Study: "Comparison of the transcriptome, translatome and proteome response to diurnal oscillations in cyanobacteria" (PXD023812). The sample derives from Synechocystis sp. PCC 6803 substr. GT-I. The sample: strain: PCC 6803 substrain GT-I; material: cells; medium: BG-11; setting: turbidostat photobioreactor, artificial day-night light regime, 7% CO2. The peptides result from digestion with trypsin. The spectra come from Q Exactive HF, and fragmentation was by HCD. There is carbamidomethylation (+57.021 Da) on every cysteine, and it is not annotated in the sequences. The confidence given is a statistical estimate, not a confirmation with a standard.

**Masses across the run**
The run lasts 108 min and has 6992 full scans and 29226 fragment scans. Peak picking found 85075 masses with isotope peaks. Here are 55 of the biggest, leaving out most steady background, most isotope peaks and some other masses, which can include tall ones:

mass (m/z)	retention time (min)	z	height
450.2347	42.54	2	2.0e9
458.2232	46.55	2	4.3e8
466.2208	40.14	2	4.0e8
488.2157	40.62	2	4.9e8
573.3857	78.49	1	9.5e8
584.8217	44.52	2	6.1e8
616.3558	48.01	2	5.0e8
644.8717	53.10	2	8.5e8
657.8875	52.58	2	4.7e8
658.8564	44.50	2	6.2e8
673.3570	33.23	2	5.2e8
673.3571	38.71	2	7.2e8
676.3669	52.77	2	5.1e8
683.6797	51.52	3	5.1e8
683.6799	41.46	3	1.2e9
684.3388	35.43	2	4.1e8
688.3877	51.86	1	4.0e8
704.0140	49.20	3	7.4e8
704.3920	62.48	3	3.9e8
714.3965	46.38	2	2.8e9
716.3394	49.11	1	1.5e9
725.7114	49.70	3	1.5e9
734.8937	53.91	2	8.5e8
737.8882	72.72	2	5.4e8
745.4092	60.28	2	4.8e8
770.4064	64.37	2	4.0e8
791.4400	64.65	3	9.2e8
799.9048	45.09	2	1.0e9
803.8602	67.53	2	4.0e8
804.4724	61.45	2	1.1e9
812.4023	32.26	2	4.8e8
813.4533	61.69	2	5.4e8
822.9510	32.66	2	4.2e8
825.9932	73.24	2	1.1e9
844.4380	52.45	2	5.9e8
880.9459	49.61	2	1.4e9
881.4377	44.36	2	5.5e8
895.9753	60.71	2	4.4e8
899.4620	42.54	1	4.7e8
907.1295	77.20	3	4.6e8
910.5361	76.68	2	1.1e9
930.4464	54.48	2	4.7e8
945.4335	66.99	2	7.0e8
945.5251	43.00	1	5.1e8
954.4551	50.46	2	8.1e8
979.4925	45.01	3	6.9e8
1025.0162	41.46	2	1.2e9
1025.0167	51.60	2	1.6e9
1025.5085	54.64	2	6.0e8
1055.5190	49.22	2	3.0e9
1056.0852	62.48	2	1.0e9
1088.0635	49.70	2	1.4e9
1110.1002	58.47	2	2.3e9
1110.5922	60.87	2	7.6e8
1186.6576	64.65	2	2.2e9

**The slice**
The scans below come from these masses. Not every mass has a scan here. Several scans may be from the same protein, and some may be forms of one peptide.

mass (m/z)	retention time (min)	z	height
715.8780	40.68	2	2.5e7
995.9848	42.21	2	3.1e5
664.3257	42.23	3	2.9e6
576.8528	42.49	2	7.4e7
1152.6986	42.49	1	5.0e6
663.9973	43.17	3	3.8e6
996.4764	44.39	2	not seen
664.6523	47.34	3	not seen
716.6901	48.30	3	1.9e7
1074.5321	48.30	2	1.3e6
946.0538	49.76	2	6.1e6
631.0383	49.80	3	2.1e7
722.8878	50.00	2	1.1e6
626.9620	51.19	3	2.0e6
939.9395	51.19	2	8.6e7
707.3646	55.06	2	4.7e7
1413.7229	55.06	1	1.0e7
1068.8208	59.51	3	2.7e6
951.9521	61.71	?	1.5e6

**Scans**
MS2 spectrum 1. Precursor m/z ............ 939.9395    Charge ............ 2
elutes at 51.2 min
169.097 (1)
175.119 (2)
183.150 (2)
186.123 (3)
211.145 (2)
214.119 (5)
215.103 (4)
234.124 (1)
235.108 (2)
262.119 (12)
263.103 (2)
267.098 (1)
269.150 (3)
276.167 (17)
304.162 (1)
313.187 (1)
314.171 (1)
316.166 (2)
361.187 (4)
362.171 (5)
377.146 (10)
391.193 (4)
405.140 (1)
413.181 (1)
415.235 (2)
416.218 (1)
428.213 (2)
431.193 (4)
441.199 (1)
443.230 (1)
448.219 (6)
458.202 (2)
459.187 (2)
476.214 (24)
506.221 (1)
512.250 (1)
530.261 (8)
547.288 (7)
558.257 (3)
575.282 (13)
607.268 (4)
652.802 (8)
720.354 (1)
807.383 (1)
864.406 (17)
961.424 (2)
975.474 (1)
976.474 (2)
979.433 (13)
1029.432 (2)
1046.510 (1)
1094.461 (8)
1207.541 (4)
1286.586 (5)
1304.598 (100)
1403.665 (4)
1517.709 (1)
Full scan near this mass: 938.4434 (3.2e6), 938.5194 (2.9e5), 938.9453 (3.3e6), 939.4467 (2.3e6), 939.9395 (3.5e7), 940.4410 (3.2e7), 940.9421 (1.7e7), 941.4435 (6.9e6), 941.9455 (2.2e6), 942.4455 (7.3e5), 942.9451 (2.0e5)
What each peak is:
175.119: y1
276.167: y2
391.193: y3
506.221: y4
607.268: y5
720.354: y6
807.383: y7
864.406: y8
979.433: y9
1094.461: y10
1207.541: y11
1304.598: y12
652.802: y12++
1403.665: y13
1517.709: y14
215.103: b2
362.171: b3
476.214: b4
575.282: b5
961.424: y9-H2O
1286.586: y12-H2O
458.202: b4-H2O
459.187: b4-NH3
558.257: b5-NH3
448.219: a4
547.288: a5
183.150: PL-CO internal
186.123: NV-CO internal
211.145: PL internal
214.119: NV internal
234.124: FN-CO internal
235.108: DF-CO internal
262.119: FN internal
263.103: DF internal
361.187: FNV internal
377.146: DFN internal
441.199: PLDN[Deamidated] internal
Candidate: VDFNVPLDN[Deamidated]GSITDDTR
Confidence: near certain
Source protein: Phosphoglycerate kinase (pgk, P74421)

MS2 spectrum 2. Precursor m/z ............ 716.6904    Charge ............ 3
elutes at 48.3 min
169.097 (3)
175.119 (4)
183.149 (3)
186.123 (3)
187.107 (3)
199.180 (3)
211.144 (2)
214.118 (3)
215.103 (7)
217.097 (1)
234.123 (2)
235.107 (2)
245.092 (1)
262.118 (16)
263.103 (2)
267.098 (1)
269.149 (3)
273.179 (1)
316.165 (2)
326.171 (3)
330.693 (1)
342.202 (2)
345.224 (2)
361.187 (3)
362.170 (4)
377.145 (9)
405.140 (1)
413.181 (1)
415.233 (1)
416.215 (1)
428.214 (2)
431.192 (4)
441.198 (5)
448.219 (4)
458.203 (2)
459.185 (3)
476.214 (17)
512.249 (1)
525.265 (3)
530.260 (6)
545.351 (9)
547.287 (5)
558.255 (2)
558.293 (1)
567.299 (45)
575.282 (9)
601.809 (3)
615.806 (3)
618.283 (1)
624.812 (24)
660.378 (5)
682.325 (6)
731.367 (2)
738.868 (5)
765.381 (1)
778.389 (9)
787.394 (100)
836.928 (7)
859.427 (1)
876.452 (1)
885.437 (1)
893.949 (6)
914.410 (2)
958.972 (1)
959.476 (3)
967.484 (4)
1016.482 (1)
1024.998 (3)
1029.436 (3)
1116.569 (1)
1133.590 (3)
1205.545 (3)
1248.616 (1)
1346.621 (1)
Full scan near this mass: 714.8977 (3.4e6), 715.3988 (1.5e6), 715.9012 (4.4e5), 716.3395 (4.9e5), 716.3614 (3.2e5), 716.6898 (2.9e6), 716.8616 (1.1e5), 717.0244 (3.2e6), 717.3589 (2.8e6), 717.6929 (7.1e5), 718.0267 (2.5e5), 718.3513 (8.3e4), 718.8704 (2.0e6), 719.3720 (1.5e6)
Against scan 1, the neutral mass is about 269.18 Da heavier. Recurring here: scan 1's b2, b3, b4, b5 and y1. Moved by the same mass: scan 1's y2 to 545.351 (y4 here), y3 to 660.378 (y5 here), y5 to 876.452 (y7 here), y8 to 1133.590 (y10 here), y9 to 1248.616 (y11 here).
What each peak is:
175.119: y1
545.351: y4
273.179: y4++
660.378: y5
330.693: y5++
876.452: y7
1133.590: y10
567.299: y10++
1248.616: y11
624.812: y11++
682.325: y12++
738.868: y13++
787.394: y14++
836.928: y15++
893.949: y16++
967.484: y17++
1024.998: y18++
215.103: b2
362.170: b3
476.214: b4
575.282: b5
859.427: y7-NH3
1116.569: y10-NH3
558.293: y10-H2O++
615.806: y11-H2O++
1346.621: y12-NH3
778.389: y14-H2O++
885.437: y16-NH3++
958.972: y17-NH3++
1016.482: y18-NH3++
458.203: b4-H2O
459.185: b4-NH3
558.255: b5-NH3
187.107: a2
448.219: a4
547.287: a5
183.149: PL-CO internal
186.123: NV-CO internal
211.144: PL internal
214.118: NV internal
234.123: FN-CO internal
235.107: DF-CO internal
262.118: FN internal
263.103: DF internal
326.171: PLD internal
361.187: FNV internal
377.145: DFN internal
441.198: PLDN[Deamidated] internal
Candidate: VDFNVPLDN[Deamidated]GSITDDTRIR
Confidence: near certain
Source protein: Phosphoglycerate kinase (pgk, P74421)

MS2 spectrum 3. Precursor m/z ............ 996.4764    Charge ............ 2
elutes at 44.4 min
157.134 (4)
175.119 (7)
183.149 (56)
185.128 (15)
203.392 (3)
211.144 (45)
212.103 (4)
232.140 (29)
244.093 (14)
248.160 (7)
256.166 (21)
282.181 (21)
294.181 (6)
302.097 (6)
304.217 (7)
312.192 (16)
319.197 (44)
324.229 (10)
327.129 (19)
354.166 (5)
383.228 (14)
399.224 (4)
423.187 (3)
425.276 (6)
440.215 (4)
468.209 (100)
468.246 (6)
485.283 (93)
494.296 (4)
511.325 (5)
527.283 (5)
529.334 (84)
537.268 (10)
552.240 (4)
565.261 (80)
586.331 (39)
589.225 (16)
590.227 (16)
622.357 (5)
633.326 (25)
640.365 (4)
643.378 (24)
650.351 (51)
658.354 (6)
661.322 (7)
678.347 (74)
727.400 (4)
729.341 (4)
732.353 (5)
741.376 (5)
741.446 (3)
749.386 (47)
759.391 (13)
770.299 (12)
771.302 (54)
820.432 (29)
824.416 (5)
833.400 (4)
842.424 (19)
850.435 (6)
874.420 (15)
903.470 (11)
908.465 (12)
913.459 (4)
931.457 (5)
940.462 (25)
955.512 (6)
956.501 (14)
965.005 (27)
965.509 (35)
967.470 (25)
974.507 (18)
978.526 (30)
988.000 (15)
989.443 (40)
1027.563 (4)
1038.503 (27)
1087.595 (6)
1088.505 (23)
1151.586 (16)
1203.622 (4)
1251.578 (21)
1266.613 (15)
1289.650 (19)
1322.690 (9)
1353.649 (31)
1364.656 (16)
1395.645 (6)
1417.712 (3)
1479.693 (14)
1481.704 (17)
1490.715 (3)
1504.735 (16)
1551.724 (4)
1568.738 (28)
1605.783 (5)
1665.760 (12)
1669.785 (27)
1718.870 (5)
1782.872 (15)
What each peak is:
175.119: y1
759.391: y7
874.420: y8
989.443: y9
1088.505: y10
1251.578: y11
1364.656: y12
1479.693: y13
1665.760: y15
185.128: b2
256.166: b3
741.376: b8
157.134: a2
Candidate: ALAAN[Deamidated]ADLYVN[Deamidated]DAFGTAHR
Confidence: likely
Source protein: Phosphoglycerate kinase (pgk, P74421), if the peptide is right

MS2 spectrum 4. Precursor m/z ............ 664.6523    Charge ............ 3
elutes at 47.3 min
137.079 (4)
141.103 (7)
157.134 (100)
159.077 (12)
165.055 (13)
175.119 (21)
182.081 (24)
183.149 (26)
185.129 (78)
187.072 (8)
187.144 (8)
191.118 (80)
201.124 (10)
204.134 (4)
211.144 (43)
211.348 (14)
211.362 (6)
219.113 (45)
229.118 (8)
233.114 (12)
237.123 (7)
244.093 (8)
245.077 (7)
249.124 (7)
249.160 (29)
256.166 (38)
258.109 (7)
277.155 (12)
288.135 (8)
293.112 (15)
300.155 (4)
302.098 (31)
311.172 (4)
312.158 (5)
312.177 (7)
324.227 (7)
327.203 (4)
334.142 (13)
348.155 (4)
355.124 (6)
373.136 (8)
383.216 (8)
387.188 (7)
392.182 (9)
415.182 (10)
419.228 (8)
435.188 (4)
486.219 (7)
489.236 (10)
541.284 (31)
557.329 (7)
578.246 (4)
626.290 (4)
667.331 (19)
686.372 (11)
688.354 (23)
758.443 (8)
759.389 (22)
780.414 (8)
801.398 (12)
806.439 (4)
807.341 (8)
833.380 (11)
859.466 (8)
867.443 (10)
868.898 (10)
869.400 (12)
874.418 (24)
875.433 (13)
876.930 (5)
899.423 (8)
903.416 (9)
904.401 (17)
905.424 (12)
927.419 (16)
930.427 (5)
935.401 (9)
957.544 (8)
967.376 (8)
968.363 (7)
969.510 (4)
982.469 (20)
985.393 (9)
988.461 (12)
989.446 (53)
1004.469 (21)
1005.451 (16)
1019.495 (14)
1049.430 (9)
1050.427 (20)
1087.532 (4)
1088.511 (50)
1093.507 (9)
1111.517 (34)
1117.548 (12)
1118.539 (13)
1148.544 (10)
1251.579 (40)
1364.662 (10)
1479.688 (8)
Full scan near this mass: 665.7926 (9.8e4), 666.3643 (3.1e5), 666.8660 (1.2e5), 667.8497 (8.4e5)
What each peak is:
175.119: y1
312.177: y2
383.216: y3
541.284: y5
688.354: y6
759.389: y7
874.418: y8
989.446: y9
1088.511: y10
1251.579: y11
626.290: y11++
1364.662: y12
1479.688: y13
833.380: y15++
868.898: y16++
185.129: b2
256.166: b3
327.203: b4
1118.539: b11
486.219: y9-H2O++
157.134: a2
258.109: AAN[Deamidated] internal
300.155: ADL internal
302.098: N[Deamidated]AD internal
334.142: DAF internal
373.136: AN[Deamidated]AD internal
392.182: DLY internal
415.182: N[Deamidated]ADL internal
869.400: y16++ isotope
Candidate: ALAAN[Deamidated]ADLYVN[Deamidated]DAFGTAHR
Confidence: very likely
Source protein: Phosphoglycerate kinase (pgk, P74421)

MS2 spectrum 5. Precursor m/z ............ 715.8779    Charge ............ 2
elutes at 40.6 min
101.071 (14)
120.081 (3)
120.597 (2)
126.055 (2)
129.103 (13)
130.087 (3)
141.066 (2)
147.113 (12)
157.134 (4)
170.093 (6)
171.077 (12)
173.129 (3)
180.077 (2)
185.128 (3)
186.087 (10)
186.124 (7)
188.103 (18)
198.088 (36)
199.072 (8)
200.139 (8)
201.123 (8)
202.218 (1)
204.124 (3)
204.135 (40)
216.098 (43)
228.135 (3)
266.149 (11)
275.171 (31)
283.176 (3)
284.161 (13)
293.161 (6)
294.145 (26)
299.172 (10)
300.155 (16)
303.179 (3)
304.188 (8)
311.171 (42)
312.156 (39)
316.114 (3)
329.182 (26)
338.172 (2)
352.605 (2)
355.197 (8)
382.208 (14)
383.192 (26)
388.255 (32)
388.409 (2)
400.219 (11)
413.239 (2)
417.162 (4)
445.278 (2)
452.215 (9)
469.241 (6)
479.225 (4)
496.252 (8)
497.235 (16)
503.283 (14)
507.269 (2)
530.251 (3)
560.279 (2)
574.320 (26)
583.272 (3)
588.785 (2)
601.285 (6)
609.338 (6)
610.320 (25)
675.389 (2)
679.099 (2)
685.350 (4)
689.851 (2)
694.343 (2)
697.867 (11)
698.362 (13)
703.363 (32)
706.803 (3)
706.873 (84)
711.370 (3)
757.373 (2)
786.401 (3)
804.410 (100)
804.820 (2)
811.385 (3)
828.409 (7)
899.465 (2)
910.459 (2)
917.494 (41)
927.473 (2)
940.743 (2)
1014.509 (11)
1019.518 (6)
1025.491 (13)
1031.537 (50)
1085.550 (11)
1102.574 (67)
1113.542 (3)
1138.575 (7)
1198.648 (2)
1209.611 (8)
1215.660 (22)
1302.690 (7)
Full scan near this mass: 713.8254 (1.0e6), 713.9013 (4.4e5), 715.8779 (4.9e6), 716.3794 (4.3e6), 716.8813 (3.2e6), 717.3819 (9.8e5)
What each peak is:
147.113: y1
204.135: y2
275.171: y3
388.255: y4
503.283: y5
574.320: y6
703.363: y7
804.410: y8
917.494: y9
1031.537: y10
1102.574: y11
1215.660: y12
1302.690: y13
216.098: b2
329.182: b3
400.219: b4
129.103: y1-H2O
130.087: y1-NH3
186.124: y2-H2O
685.350: y7-H2O
786.401: y8-H2O
1014.509: y10-NH3
507.269: y10-H2O++
1085.550: y11-NH3
198.088: b2-H2O
199.072: b2-NH3
311.171: b3-H2O
312.156: b3-NH3
382.208: b4-H2O
383.192: b4-NH3
496.252: b5-H2O
497.235: b5-NH3
609.338: b6-H2O
610.320: b6-NH3
711.370: b7-NH3
910.459: b9-H2O
1025.491: b10-H2O
1138.575: b11-H2O
1209.611: b12-H2O
101.071: a1
188.103: a2
706.873: prec-H2O++
157.134: IA-CO internal
173.129: SI-CO internal
185.128: IA internal
186.087: AN internal
200.139: NL-CO internal
201.123: SI internal
228.135: NL internal
299.172: IAN internal
300.155: ADL internal
316.114: EAD internal
417.162: TEAD internal
Candidate: QSIANLTEADLAGK
Confidence: near certain
Source protein: Phosphoglycerate kinase (pgk, P74421)

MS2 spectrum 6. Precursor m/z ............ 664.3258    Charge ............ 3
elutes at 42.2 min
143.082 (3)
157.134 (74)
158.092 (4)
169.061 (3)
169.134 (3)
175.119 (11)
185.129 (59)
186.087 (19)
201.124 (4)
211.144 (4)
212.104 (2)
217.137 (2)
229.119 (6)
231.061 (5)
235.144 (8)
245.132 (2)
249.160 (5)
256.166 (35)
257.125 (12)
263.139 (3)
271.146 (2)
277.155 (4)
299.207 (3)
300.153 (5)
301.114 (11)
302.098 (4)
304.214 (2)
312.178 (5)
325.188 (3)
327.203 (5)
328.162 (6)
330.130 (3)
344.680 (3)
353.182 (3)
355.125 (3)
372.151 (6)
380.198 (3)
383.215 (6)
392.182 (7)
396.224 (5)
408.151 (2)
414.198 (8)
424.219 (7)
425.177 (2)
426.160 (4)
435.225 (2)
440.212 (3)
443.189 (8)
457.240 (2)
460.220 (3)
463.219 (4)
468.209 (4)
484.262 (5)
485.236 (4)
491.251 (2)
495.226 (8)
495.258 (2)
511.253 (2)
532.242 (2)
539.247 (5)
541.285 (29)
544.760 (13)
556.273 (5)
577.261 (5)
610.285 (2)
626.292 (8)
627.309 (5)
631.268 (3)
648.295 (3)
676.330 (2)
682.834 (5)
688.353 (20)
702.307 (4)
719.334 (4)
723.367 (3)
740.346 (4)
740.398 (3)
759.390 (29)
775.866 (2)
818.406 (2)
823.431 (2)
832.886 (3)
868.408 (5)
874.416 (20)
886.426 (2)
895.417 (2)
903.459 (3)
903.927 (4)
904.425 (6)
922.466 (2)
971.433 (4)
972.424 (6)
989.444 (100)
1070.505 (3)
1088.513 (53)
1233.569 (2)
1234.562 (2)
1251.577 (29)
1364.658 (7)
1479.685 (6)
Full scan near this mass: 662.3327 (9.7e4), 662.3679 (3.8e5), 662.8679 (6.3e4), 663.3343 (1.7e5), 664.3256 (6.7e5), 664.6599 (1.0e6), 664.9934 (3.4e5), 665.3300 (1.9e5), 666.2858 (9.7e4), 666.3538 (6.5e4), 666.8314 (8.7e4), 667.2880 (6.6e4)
Against scan 4, this peptide measures about 0.98 Da lighter. Recurring here: scan 4's y7, y8, y9, y10, y11, y11++, y12 and y13. Moved by the same mass, divided by the ion's charge: scan 4's y15++ to 832.886, y16++ to 868.408.
What each peak is:
175.119: y1
312.178: y2
383.215: y3
484.262: y4
541.285: y5
271.146: y5++
688.353: y6
344.680: y6++
759.390: y7
380.198: y7++
874.416: y8
989.444: y9
495.226: y9++
1088.513: y10
544.760: y10++
1251.577: y11
626.292: y11++
1364.658: y12
682.834: y12++
1479.685: y13
740.346: y13++
775.866: y14++
832.886: y15++
868.408: y16++
903.927: y17++
185.129: b2
256.166: b3
327.203: b4
627.309: b7
740.398: b8
903.459: b9
158.092: y1-NH3
971.433: y9-H2O
972.424: y9-NH3
1070.505: y10-H2O
1233.569: y11-H2O
895.417: y17-NH3++
424.219: b5-NH3
495.258: b6-NH3
610.285: b7-NH3
723.367: b8-NH3
886.426: b9-NH3
157.134: a2
299.207: a4
143.082: AA internal
186.087: AN internal
201.124: DL-CO internal
229.119: DL internal
231.061: N[Deamidated]D internal
235.144: YV-CO internal
249.160: LY-CO internal
257.125: AAN internal
263.139: YV internal
277.155: LY internal
300.153: ADL internal
301.114: NAD internal
302.098: N[Deamidated]DA internal
328.162: AANA internal
330.130: VN[Deamidated]D internal
372.151: ANAD internal
392.182: DLY internal
414.198: NADL internal
463.219: ADLY internal
491.251: DLYV internal
904.425: y17++ isotope
1234.562: y11-H2O isotope
Candidate: ALAANADLYVN[Deamidated]DAFGTAHR
Confidence: near certain
Source protein: Phosphoglycerate kinase (pgk, P74421)

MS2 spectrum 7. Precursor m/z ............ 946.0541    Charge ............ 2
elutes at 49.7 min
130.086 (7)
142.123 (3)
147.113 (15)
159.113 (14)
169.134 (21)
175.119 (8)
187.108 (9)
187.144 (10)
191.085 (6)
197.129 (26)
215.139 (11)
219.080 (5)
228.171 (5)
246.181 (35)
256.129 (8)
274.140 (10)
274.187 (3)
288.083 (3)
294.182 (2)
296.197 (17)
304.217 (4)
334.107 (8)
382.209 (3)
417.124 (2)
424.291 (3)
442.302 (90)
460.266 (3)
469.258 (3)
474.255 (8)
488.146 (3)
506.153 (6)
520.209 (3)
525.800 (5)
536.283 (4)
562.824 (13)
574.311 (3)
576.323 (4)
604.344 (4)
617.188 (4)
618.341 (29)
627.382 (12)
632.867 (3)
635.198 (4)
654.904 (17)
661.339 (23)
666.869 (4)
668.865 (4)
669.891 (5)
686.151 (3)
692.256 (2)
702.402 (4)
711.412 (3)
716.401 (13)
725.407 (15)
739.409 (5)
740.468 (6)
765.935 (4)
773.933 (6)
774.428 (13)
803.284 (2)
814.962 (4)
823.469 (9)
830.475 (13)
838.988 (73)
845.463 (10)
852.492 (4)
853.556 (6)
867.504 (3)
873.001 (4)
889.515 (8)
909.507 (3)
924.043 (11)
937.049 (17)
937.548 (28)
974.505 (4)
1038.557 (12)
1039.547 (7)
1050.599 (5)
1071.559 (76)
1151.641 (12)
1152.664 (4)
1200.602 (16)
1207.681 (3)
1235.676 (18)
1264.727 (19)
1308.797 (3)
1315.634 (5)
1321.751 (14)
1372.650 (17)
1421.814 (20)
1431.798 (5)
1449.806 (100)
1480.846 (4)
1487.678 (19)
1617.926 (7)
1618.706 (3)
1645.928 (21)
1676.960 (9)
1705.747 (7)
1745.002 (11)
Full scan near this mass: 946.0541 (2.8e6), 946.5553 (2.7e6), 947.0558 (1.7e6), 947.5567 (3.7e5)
What each peak is:
147.113: y1
246.181: y2
442.302: y4
627.382: y6
740.468: y7
853.556: y8
1308.797: y12
654.904: y12++
1480.846: y14
1676.960: y16
838.988: y16++
889.515: y17++
215.139: b2
739.409: b7
852.492: b8
909.507: b9
1038.557: b10
1151.641: b11
576.323: b11++
1264.727: b12
632.867: b12++
1321.751: b13
1449.806: b14
725.407: b14++
773.933: b15++
1645.928: b16
823.469: b16++
1745.002: b17
873.001: b17++
130.086: y1-NH3
228.171: y2-H2O
424.291: y4-H2O
830.475: y16-NH3++
197.129: b2-H2O
294.182: b3-H2O
1431.798: b14-H2O
716.401: b14-H2O++
814.962: b16-NH3++
187.144: a2
711.412: a7
1421.814: a14
1617.926: a16
937.049: prec-H2O++
937.548: prec-NH3++
296.197: PVV internal
382.209: GQPV internal
Candidate: LTPVGDRLGELLGQPVVK
Confidence: near certain
Source protein: Phosphoglycerate kinase (pgk, P74421)

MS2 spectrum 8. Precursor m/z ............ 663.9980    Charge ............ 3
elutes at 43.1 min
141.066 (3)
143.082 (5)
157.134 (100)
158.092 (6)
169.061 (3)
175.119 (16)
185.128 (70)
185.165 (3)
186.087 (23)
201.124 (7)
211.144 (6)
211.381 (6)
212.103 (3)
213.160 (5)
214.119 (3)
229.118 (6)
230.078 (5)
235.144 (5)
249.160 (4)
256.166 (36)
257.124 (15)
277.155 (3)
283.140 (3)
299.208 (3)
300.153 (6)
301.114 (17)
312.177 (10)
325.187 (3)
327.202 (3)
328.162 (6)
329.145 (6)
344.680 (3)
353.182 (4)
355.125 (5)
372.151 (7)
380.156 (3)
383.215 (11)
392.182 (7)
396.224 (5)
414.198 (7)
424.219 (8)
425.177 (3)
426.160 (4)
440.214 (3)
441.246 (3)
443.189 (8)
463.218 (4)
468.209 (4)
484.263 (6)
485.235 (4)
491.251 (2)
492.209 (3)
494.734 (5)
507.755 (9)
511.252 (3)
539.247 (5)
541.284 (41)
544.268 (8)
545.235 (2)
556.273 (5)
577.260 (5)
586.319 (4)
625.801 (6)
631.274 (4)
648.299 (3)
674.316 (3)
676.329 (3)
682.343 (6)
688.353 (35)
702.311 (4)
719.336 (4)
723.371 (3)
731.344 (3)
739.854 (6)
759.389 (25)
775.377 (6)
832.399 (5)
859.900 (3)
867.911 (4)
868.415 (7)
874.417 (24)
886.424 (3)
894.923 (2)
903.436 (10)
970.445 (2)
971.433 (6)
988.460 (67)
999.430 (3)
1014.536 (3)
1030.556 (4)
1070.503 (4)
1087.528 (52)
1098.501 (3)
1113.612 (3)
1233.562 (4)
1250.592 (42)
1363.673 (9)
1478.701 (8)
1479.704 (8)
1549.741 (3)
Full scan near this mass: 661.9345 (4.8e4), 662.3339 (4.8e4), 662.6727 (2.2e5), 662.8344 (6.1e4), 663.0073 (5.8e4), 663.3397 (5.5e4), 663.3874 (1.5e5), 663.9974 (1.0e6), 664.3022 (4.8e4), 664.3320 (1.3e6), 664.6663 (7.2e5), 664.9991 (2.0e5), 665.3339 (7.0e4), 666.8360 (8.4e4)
Relative to scan 6, this peptide measures about 0.98 Da lighter. The peaks in common include scan 6's y2, y3, y4, y5, y6, y6++, y7 and y8. Shifted by that mass, divided by the ion's charge: scan 6's y9 to 988.460, y9++ to 494.734, y10 to 1087.528, y10++ to 544.268, y11 to 1250.592.
What each peak is:
175.119: y1
312.177: y2
383.215: y3
484.263: y4
541.284: y5
688.353: y6
344.680: y6++
759.389: y7
874.417: y8
988.460: y9
494.734: y9++
1087.528: y10
544.268: y10++
1250.592: y11
625.801: y11++
1363.673: y12
682.343: y12++
1478.701: y13
739.854: y13++
1549.741: y14
775.377: y14++
832.399: y15++
867.911: y16++
903.436: y17++
185.128: b2
256.166: b3
327.202: b4
441.246: b5
158.092: y1-NH3
970.445: y9-H2O
971.433: y9-NH3
1070.503: y10-NH3
1233.562: y11-NH3
731.344: y13-NH3++
894.923: y17-NH3++
424.219: b5-NH3
723.371: b8-NH3
886.424: b9-NH3
157.134: a2
299.208: a4
143.082: AA internal
186.087: AN internal
201.124: DL-CO internal
214.119: VN internal
229.118: DL internal
230.078: ND internal
249.160: LY-CO internal
257.124: AAN internal
277.155: LY internal
301.114: NAD internal
328.162: AANA internal
329.145: VND internal
372.151: ANAD internal
392.182: DLY internal
414.198: NADL internal
463.218: ADLY internal
491.251: DLYV internal
492.209: YVND internal
868.415: y16++ isotope
1479.704: y13 isotope
Candidate: ALAANADLYVNDAFGTAHR
Confidence: near certain
Source protein: Phosphoglycerate kinase (pgk, P74421)

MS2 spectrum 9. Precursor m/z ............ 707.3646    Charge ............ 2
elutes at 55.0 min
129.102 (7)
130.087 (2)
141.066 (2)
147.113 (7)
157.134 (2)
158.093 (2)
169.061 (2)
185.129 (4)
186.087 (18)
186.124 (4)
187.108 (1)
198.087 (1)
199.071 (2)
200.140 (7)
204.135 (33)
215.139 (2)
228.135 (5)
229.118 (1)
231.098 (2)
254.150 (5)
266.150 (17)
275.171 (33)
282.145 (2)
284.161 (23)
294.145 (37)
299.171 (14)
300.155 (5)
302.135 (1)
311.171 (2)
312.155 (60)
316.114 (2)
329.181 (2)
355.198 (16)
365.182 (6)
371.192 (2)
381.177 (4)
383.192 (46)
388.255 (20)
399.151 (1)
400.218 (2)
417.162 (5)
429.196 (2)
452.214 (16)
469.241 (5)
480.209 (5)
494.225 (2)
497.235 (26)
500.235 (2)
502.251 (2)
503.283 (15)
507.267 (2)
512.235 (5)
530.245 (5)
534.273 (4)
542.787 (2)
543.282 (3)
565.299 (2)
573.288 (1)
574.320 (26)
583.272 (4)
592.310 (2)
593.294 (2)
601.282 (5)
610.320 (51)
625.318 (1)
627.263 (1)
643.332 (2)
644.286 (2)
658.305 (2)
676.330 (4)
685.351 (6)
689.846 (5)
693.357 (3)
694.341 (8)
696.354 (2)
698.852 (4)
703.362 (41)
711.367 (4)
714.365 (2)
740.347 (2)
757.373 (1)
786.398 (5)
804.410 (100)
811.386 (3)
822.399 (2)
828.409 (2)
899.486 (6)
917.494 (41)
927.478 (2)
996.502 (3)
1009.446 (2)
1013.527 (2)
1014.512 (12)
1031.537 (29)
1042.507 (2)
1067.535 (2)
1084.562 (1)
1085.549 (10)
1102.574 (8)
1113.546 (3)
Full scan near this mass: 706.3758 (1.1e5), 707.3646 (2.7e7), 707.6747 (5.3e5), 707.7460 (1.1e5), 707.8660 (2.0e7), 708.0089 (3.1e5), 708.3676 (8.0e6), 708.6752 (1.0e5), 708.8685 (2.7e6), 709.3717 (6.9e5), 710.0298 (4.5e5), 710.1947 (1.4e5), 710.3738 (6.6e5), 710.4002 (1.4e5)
Relative to scan 5, the neutral mass is about 17.03 Da lighter. Shared peaks include scan 5's y4, y5, y6, y7, y8, y9, y10 and y11. Shifted by that mass: that scan's b2 to 199.071, b3 to 312.155, b4 to 383.192.
What each peak is:
147.113: y1
204.135: y2
275.171: y3
388.255: y4
503.283: y5
574.320: y6
703.362: y7
804.410: y8
917.494: y9
1031.537: y10
1102.574: y11
199.071: b2
312.155: b3
383.192: b4
497.235: b5
610.320: b6
711.367: b7
129.102: y1-H2O
130.087: y1-NH3
186.124: y2-H2O
187.108: y2-NH3
685.351: y7-H2O
786.398: y8-H2O
899.486: y9-H2O
1013.527: y10-H2O
1014.512: y10-NH3
507.267: y10-H2O++
1084.562: y11-H2O
1085.549: y11-NH3
542.787: y11-H2O++
543.282: y11-NH3++
643.332: y13-NH3++
294.145: b3-H2O
365.182: b4-H2O
480.209: b5-NH3
592.310: b6-H2O
593.294: b6-NH3
693.357: b7-H2O
694.341: b7-NH3
822.399: b8-H2O
1009.446: b10-NH3
284.161: a3
355.198: a4
469.241: a5
698.852: prec-NH3++
157.134: IA-CO internal
158.093: AN-CO internal
185.129: IA internal
186.087: AN internal
200.140: NL-CO internal
215.139: LT internal
228.135: NL internal
229.118: DL internal
231.098: TE internal
299.171: IAN internal
300.155: ADL internal
302.135: TEA internal
311.171: NLT-H2O internal
316.114: EAD internal
329.181: NLT internal
371.192: ADLA internal
400.218: ANLT internal
417.162: TEAD internal
429.196: EADL internal
Candidate: [Gln->pyro-Glu]-QSIANLTEADLAGK
Confidence: near certain
Source protein: Phosphoglycerate kinase (pgk, P74421)

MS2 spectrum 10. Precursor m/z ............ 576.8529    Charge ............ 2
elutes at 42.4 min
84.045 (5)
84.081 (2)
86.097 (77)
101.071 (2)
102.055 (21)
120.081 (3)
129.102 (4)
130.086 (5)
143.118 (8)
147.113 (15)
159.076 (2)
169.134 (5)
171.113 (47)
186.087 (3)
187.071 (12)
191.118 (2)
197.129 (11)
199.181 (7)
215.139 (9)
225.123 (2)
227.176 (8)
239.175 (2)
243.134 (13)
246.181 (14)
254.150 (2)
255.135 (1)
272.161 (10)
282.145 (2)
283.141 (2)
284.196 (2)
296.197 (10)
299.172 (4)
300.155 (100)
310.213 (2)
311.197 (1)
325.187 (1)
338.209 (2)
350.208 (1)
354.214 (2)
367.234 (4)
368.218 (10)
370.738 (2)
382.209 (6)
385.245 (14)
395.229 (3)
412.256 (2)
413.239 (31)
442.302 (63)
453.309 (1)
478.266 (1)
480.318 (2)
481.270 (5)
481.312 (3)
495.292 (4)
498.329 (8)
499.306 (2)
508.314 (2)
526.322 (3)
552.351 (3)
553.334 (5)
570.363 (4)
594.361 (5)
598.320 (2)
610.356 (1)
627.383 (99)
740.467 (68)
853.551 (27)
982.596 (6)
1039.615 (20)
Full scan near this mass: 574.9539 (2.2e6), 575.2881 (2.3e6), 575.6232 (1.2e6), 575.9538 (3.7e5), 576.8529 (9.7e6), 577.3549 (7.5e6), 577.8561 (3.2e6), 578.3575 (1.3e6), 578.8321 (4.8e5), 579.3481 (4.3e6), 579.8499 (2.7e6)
Against scan 7, this peptide measures about 738.40 Da lighter. Recurring here: that scan's y1, y2, y4, y6, y7 and y8. Moved by the same mass: that scan's b10 to 300.155 (b3 here), b11 to 413.239 (b4 here), b12 to 526.322 (b5 here).
What each peak is:
147.113: y1
246.181: y2
442.302: y4
570.363: y5
627.383: y6
740.467: y7
370.738: y7++
853.551: y8
982.596: y9
1039.615: y10
171.113: b2
300.155: b3
413.239: b4
526.322: b5
129.102: y1-H2O
130.086: y1-NH3
553.334: y5-NH3
610.356: y6-NH3
282.145: b3-H2O
395.229: b4-H2O
508.314: b5-H2O
143.118: a2
272.161: a3
385.245: a4
498.329: a5
159.076: GE-CO internal
169.134: PV-CO internal
186.087: GQ internal
187.071: GE internal
197.129: PV internal
199.181: LL-CO internal
215.139: EL-CO internal
225.123: EL-H2O internal
227.176: LL internal
243.134: EL internal
283.141: GQP internal
284.196: LLG internal
296.197: PVV internal
299.172: LGQ internal
325.187: QPV internal
382.209: GQPV internal
412.256: LLGQ internal
84.045: E-H2O immonium
84.081: K-NH3 immonium
86.097: L/I immonium
101.071: Q immonium
102.055: E immonium
Candidate: LGELLGQPVVK
Confidence: near certain
Source protein: Phosphoglycerate kinase (pgk, P74421)

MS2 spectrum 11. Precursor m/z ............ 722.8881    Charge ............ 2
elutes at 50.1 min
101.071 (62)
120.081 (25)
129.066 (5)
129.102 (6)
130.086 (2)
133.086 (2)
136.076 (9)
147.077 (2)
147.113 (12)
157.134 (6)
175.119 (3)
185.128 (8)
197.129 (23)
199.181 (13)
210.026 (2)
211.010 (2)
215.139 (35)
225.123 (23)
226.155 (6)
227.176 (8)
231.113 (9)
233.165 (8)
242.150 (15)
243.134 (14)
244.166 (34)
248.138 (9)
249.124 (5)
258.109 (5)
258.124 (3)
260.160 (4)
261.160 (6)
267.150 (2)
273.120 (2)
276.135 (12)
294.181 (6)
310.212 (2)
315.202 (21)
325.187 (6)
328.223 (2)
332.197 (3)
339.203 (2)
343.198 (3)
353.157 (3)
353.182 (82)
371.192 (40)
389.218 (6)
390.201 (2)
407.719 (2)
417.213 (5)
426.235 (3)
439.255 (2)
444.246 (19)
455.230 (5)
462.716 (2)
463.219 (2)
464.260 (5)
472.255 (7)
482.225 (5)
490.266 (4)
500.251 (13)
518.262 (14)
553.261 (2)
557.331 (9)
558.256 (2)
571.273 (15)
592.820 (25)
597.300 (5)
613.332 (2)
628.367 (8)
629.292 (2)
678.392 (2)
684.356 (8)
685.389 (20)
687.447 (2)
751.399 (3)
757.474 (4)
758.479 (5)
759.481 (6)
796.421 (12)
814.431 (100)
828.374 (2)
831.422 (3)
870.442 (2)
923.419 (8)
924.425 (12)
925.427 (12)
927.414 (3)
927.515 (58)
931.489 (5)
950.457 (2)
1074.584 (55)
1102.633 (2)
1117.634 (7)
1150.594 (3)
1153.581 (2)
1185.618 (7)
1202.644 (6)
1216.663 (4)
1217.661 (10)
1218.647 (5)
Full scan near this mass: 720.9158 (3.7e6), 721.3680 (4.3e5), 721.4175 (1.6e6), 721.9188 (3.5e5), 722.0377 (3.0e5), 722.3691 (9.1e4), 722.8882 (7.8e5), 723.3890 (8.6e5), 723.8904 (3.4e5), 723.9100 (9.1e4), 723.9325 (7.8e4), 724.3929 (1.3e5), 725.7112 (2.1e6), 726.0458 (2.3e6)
What each peak is:
147.113: y1
244.166: y2
315.202: y3
444.246: y4
557.331: y5
628.367: y6
685.389: y7
343.198: y7++
814.431: y8
407.719: y8++
927.515: y9
464.260: y9++
1074.584: y10
1202.644: y11
243.134: b2
371.192: b3
518.262: b4
129.102: y1-H2O
130.086: y1-NH3
226.155: y2-H2O
426.235: y4-H2O
796.421: y8-H2O
1185.618: y11-NH3
592.820: y11-H2O++
225.123: b2-H2O
353.182: b3-H2O
500.251: b4-H2O
613.332: b5-H2O
870.442: b8-H2O
215.139: a2
490.266: a4
129.066: GA internal
157.134: AI-CO internal
185.128: AI internal
233.165: FL-CO internal
242.150: LQ internal
248.138: QF-CO internal
258.109: Q[Deamidated]GA internal
261.160: FL internal
276.135: QF internal
389.218: LQF internal
390.201: FLQ[Deamidated] internal
101.071: Q immonium
120.081: F immonium
Candidate: ELQFLQ[Deamidated]GAIEAPK
Confidence: near certain
Source protein: Phosphoglycerate kinase (pgk, P74421)

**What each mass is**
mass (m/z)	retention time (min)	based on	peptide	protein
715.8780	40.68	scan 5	QSIANLTEADLAGK	pgk
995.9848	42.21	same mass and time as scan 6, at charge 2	ALAANADLYVN[Deamidated]DAFGTAHR	pgk
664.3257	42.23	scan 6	ALAANADLYVN[Deamidated]DAFGTAHR	pgk
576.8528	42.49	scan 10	LGELLGQPVVK	pgk
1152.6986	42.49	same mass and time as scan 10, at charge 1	LGELLGQPVVK	pgk
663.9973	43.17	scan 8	ALAANADLYVNDAFGTAHR	pgk
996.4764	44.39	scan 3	ALAAN[Deamidated]ADLYVN[Deamidated]DAFGTAHR (uncertain)	pgk, if the peptide is right
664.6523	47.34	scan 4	ALAAN[Deamidated]ADLYVN[Deamidated]DAFGTAHR	pgk
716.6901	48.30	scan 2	VDFNVPLDN[Deamidated]GSITDDTRIR	pgk
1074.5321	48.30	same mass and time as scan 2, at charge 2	VDFNVPLDN[Deamidated]GSITDDTRIR	pgk
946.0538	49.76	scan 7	LTPVGDRLGELLGQPVVK	pgk
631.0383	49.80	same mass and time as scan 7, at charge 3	LTPVGDRLGELLGQPVVK	pgk
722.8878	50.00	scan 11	ELQFLQ[Deamidated]GAIEAPK	pgk
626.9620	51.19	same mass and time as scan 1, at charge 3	VDFNVPLDN[Deamidated]GSITDDTR	pgk
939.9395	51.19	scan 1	VDFNVPLDN[Deamidated]GSITDDTR	pgk
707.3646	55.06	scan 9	[Gln->pyro-Glu]-QSIANLTEADLAGK	pgk
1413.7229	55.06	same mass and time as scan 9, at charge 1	[Gln->pyro-Glu]-QSIANLTEADLAGK	pgk
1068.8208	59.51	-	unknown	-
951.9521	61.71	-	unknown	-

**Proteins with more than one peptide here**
- Scans 1, 2, 4, 5, 6, 7, 8, 9, 10 and 11: 7 peptides of Phosphoglycerate kinase (pgk, P74421). These scans cover residues 5-18, 24-42, 77-94, 137-155 and 179-191 of its 401 residues. Scan 3 may belong here too.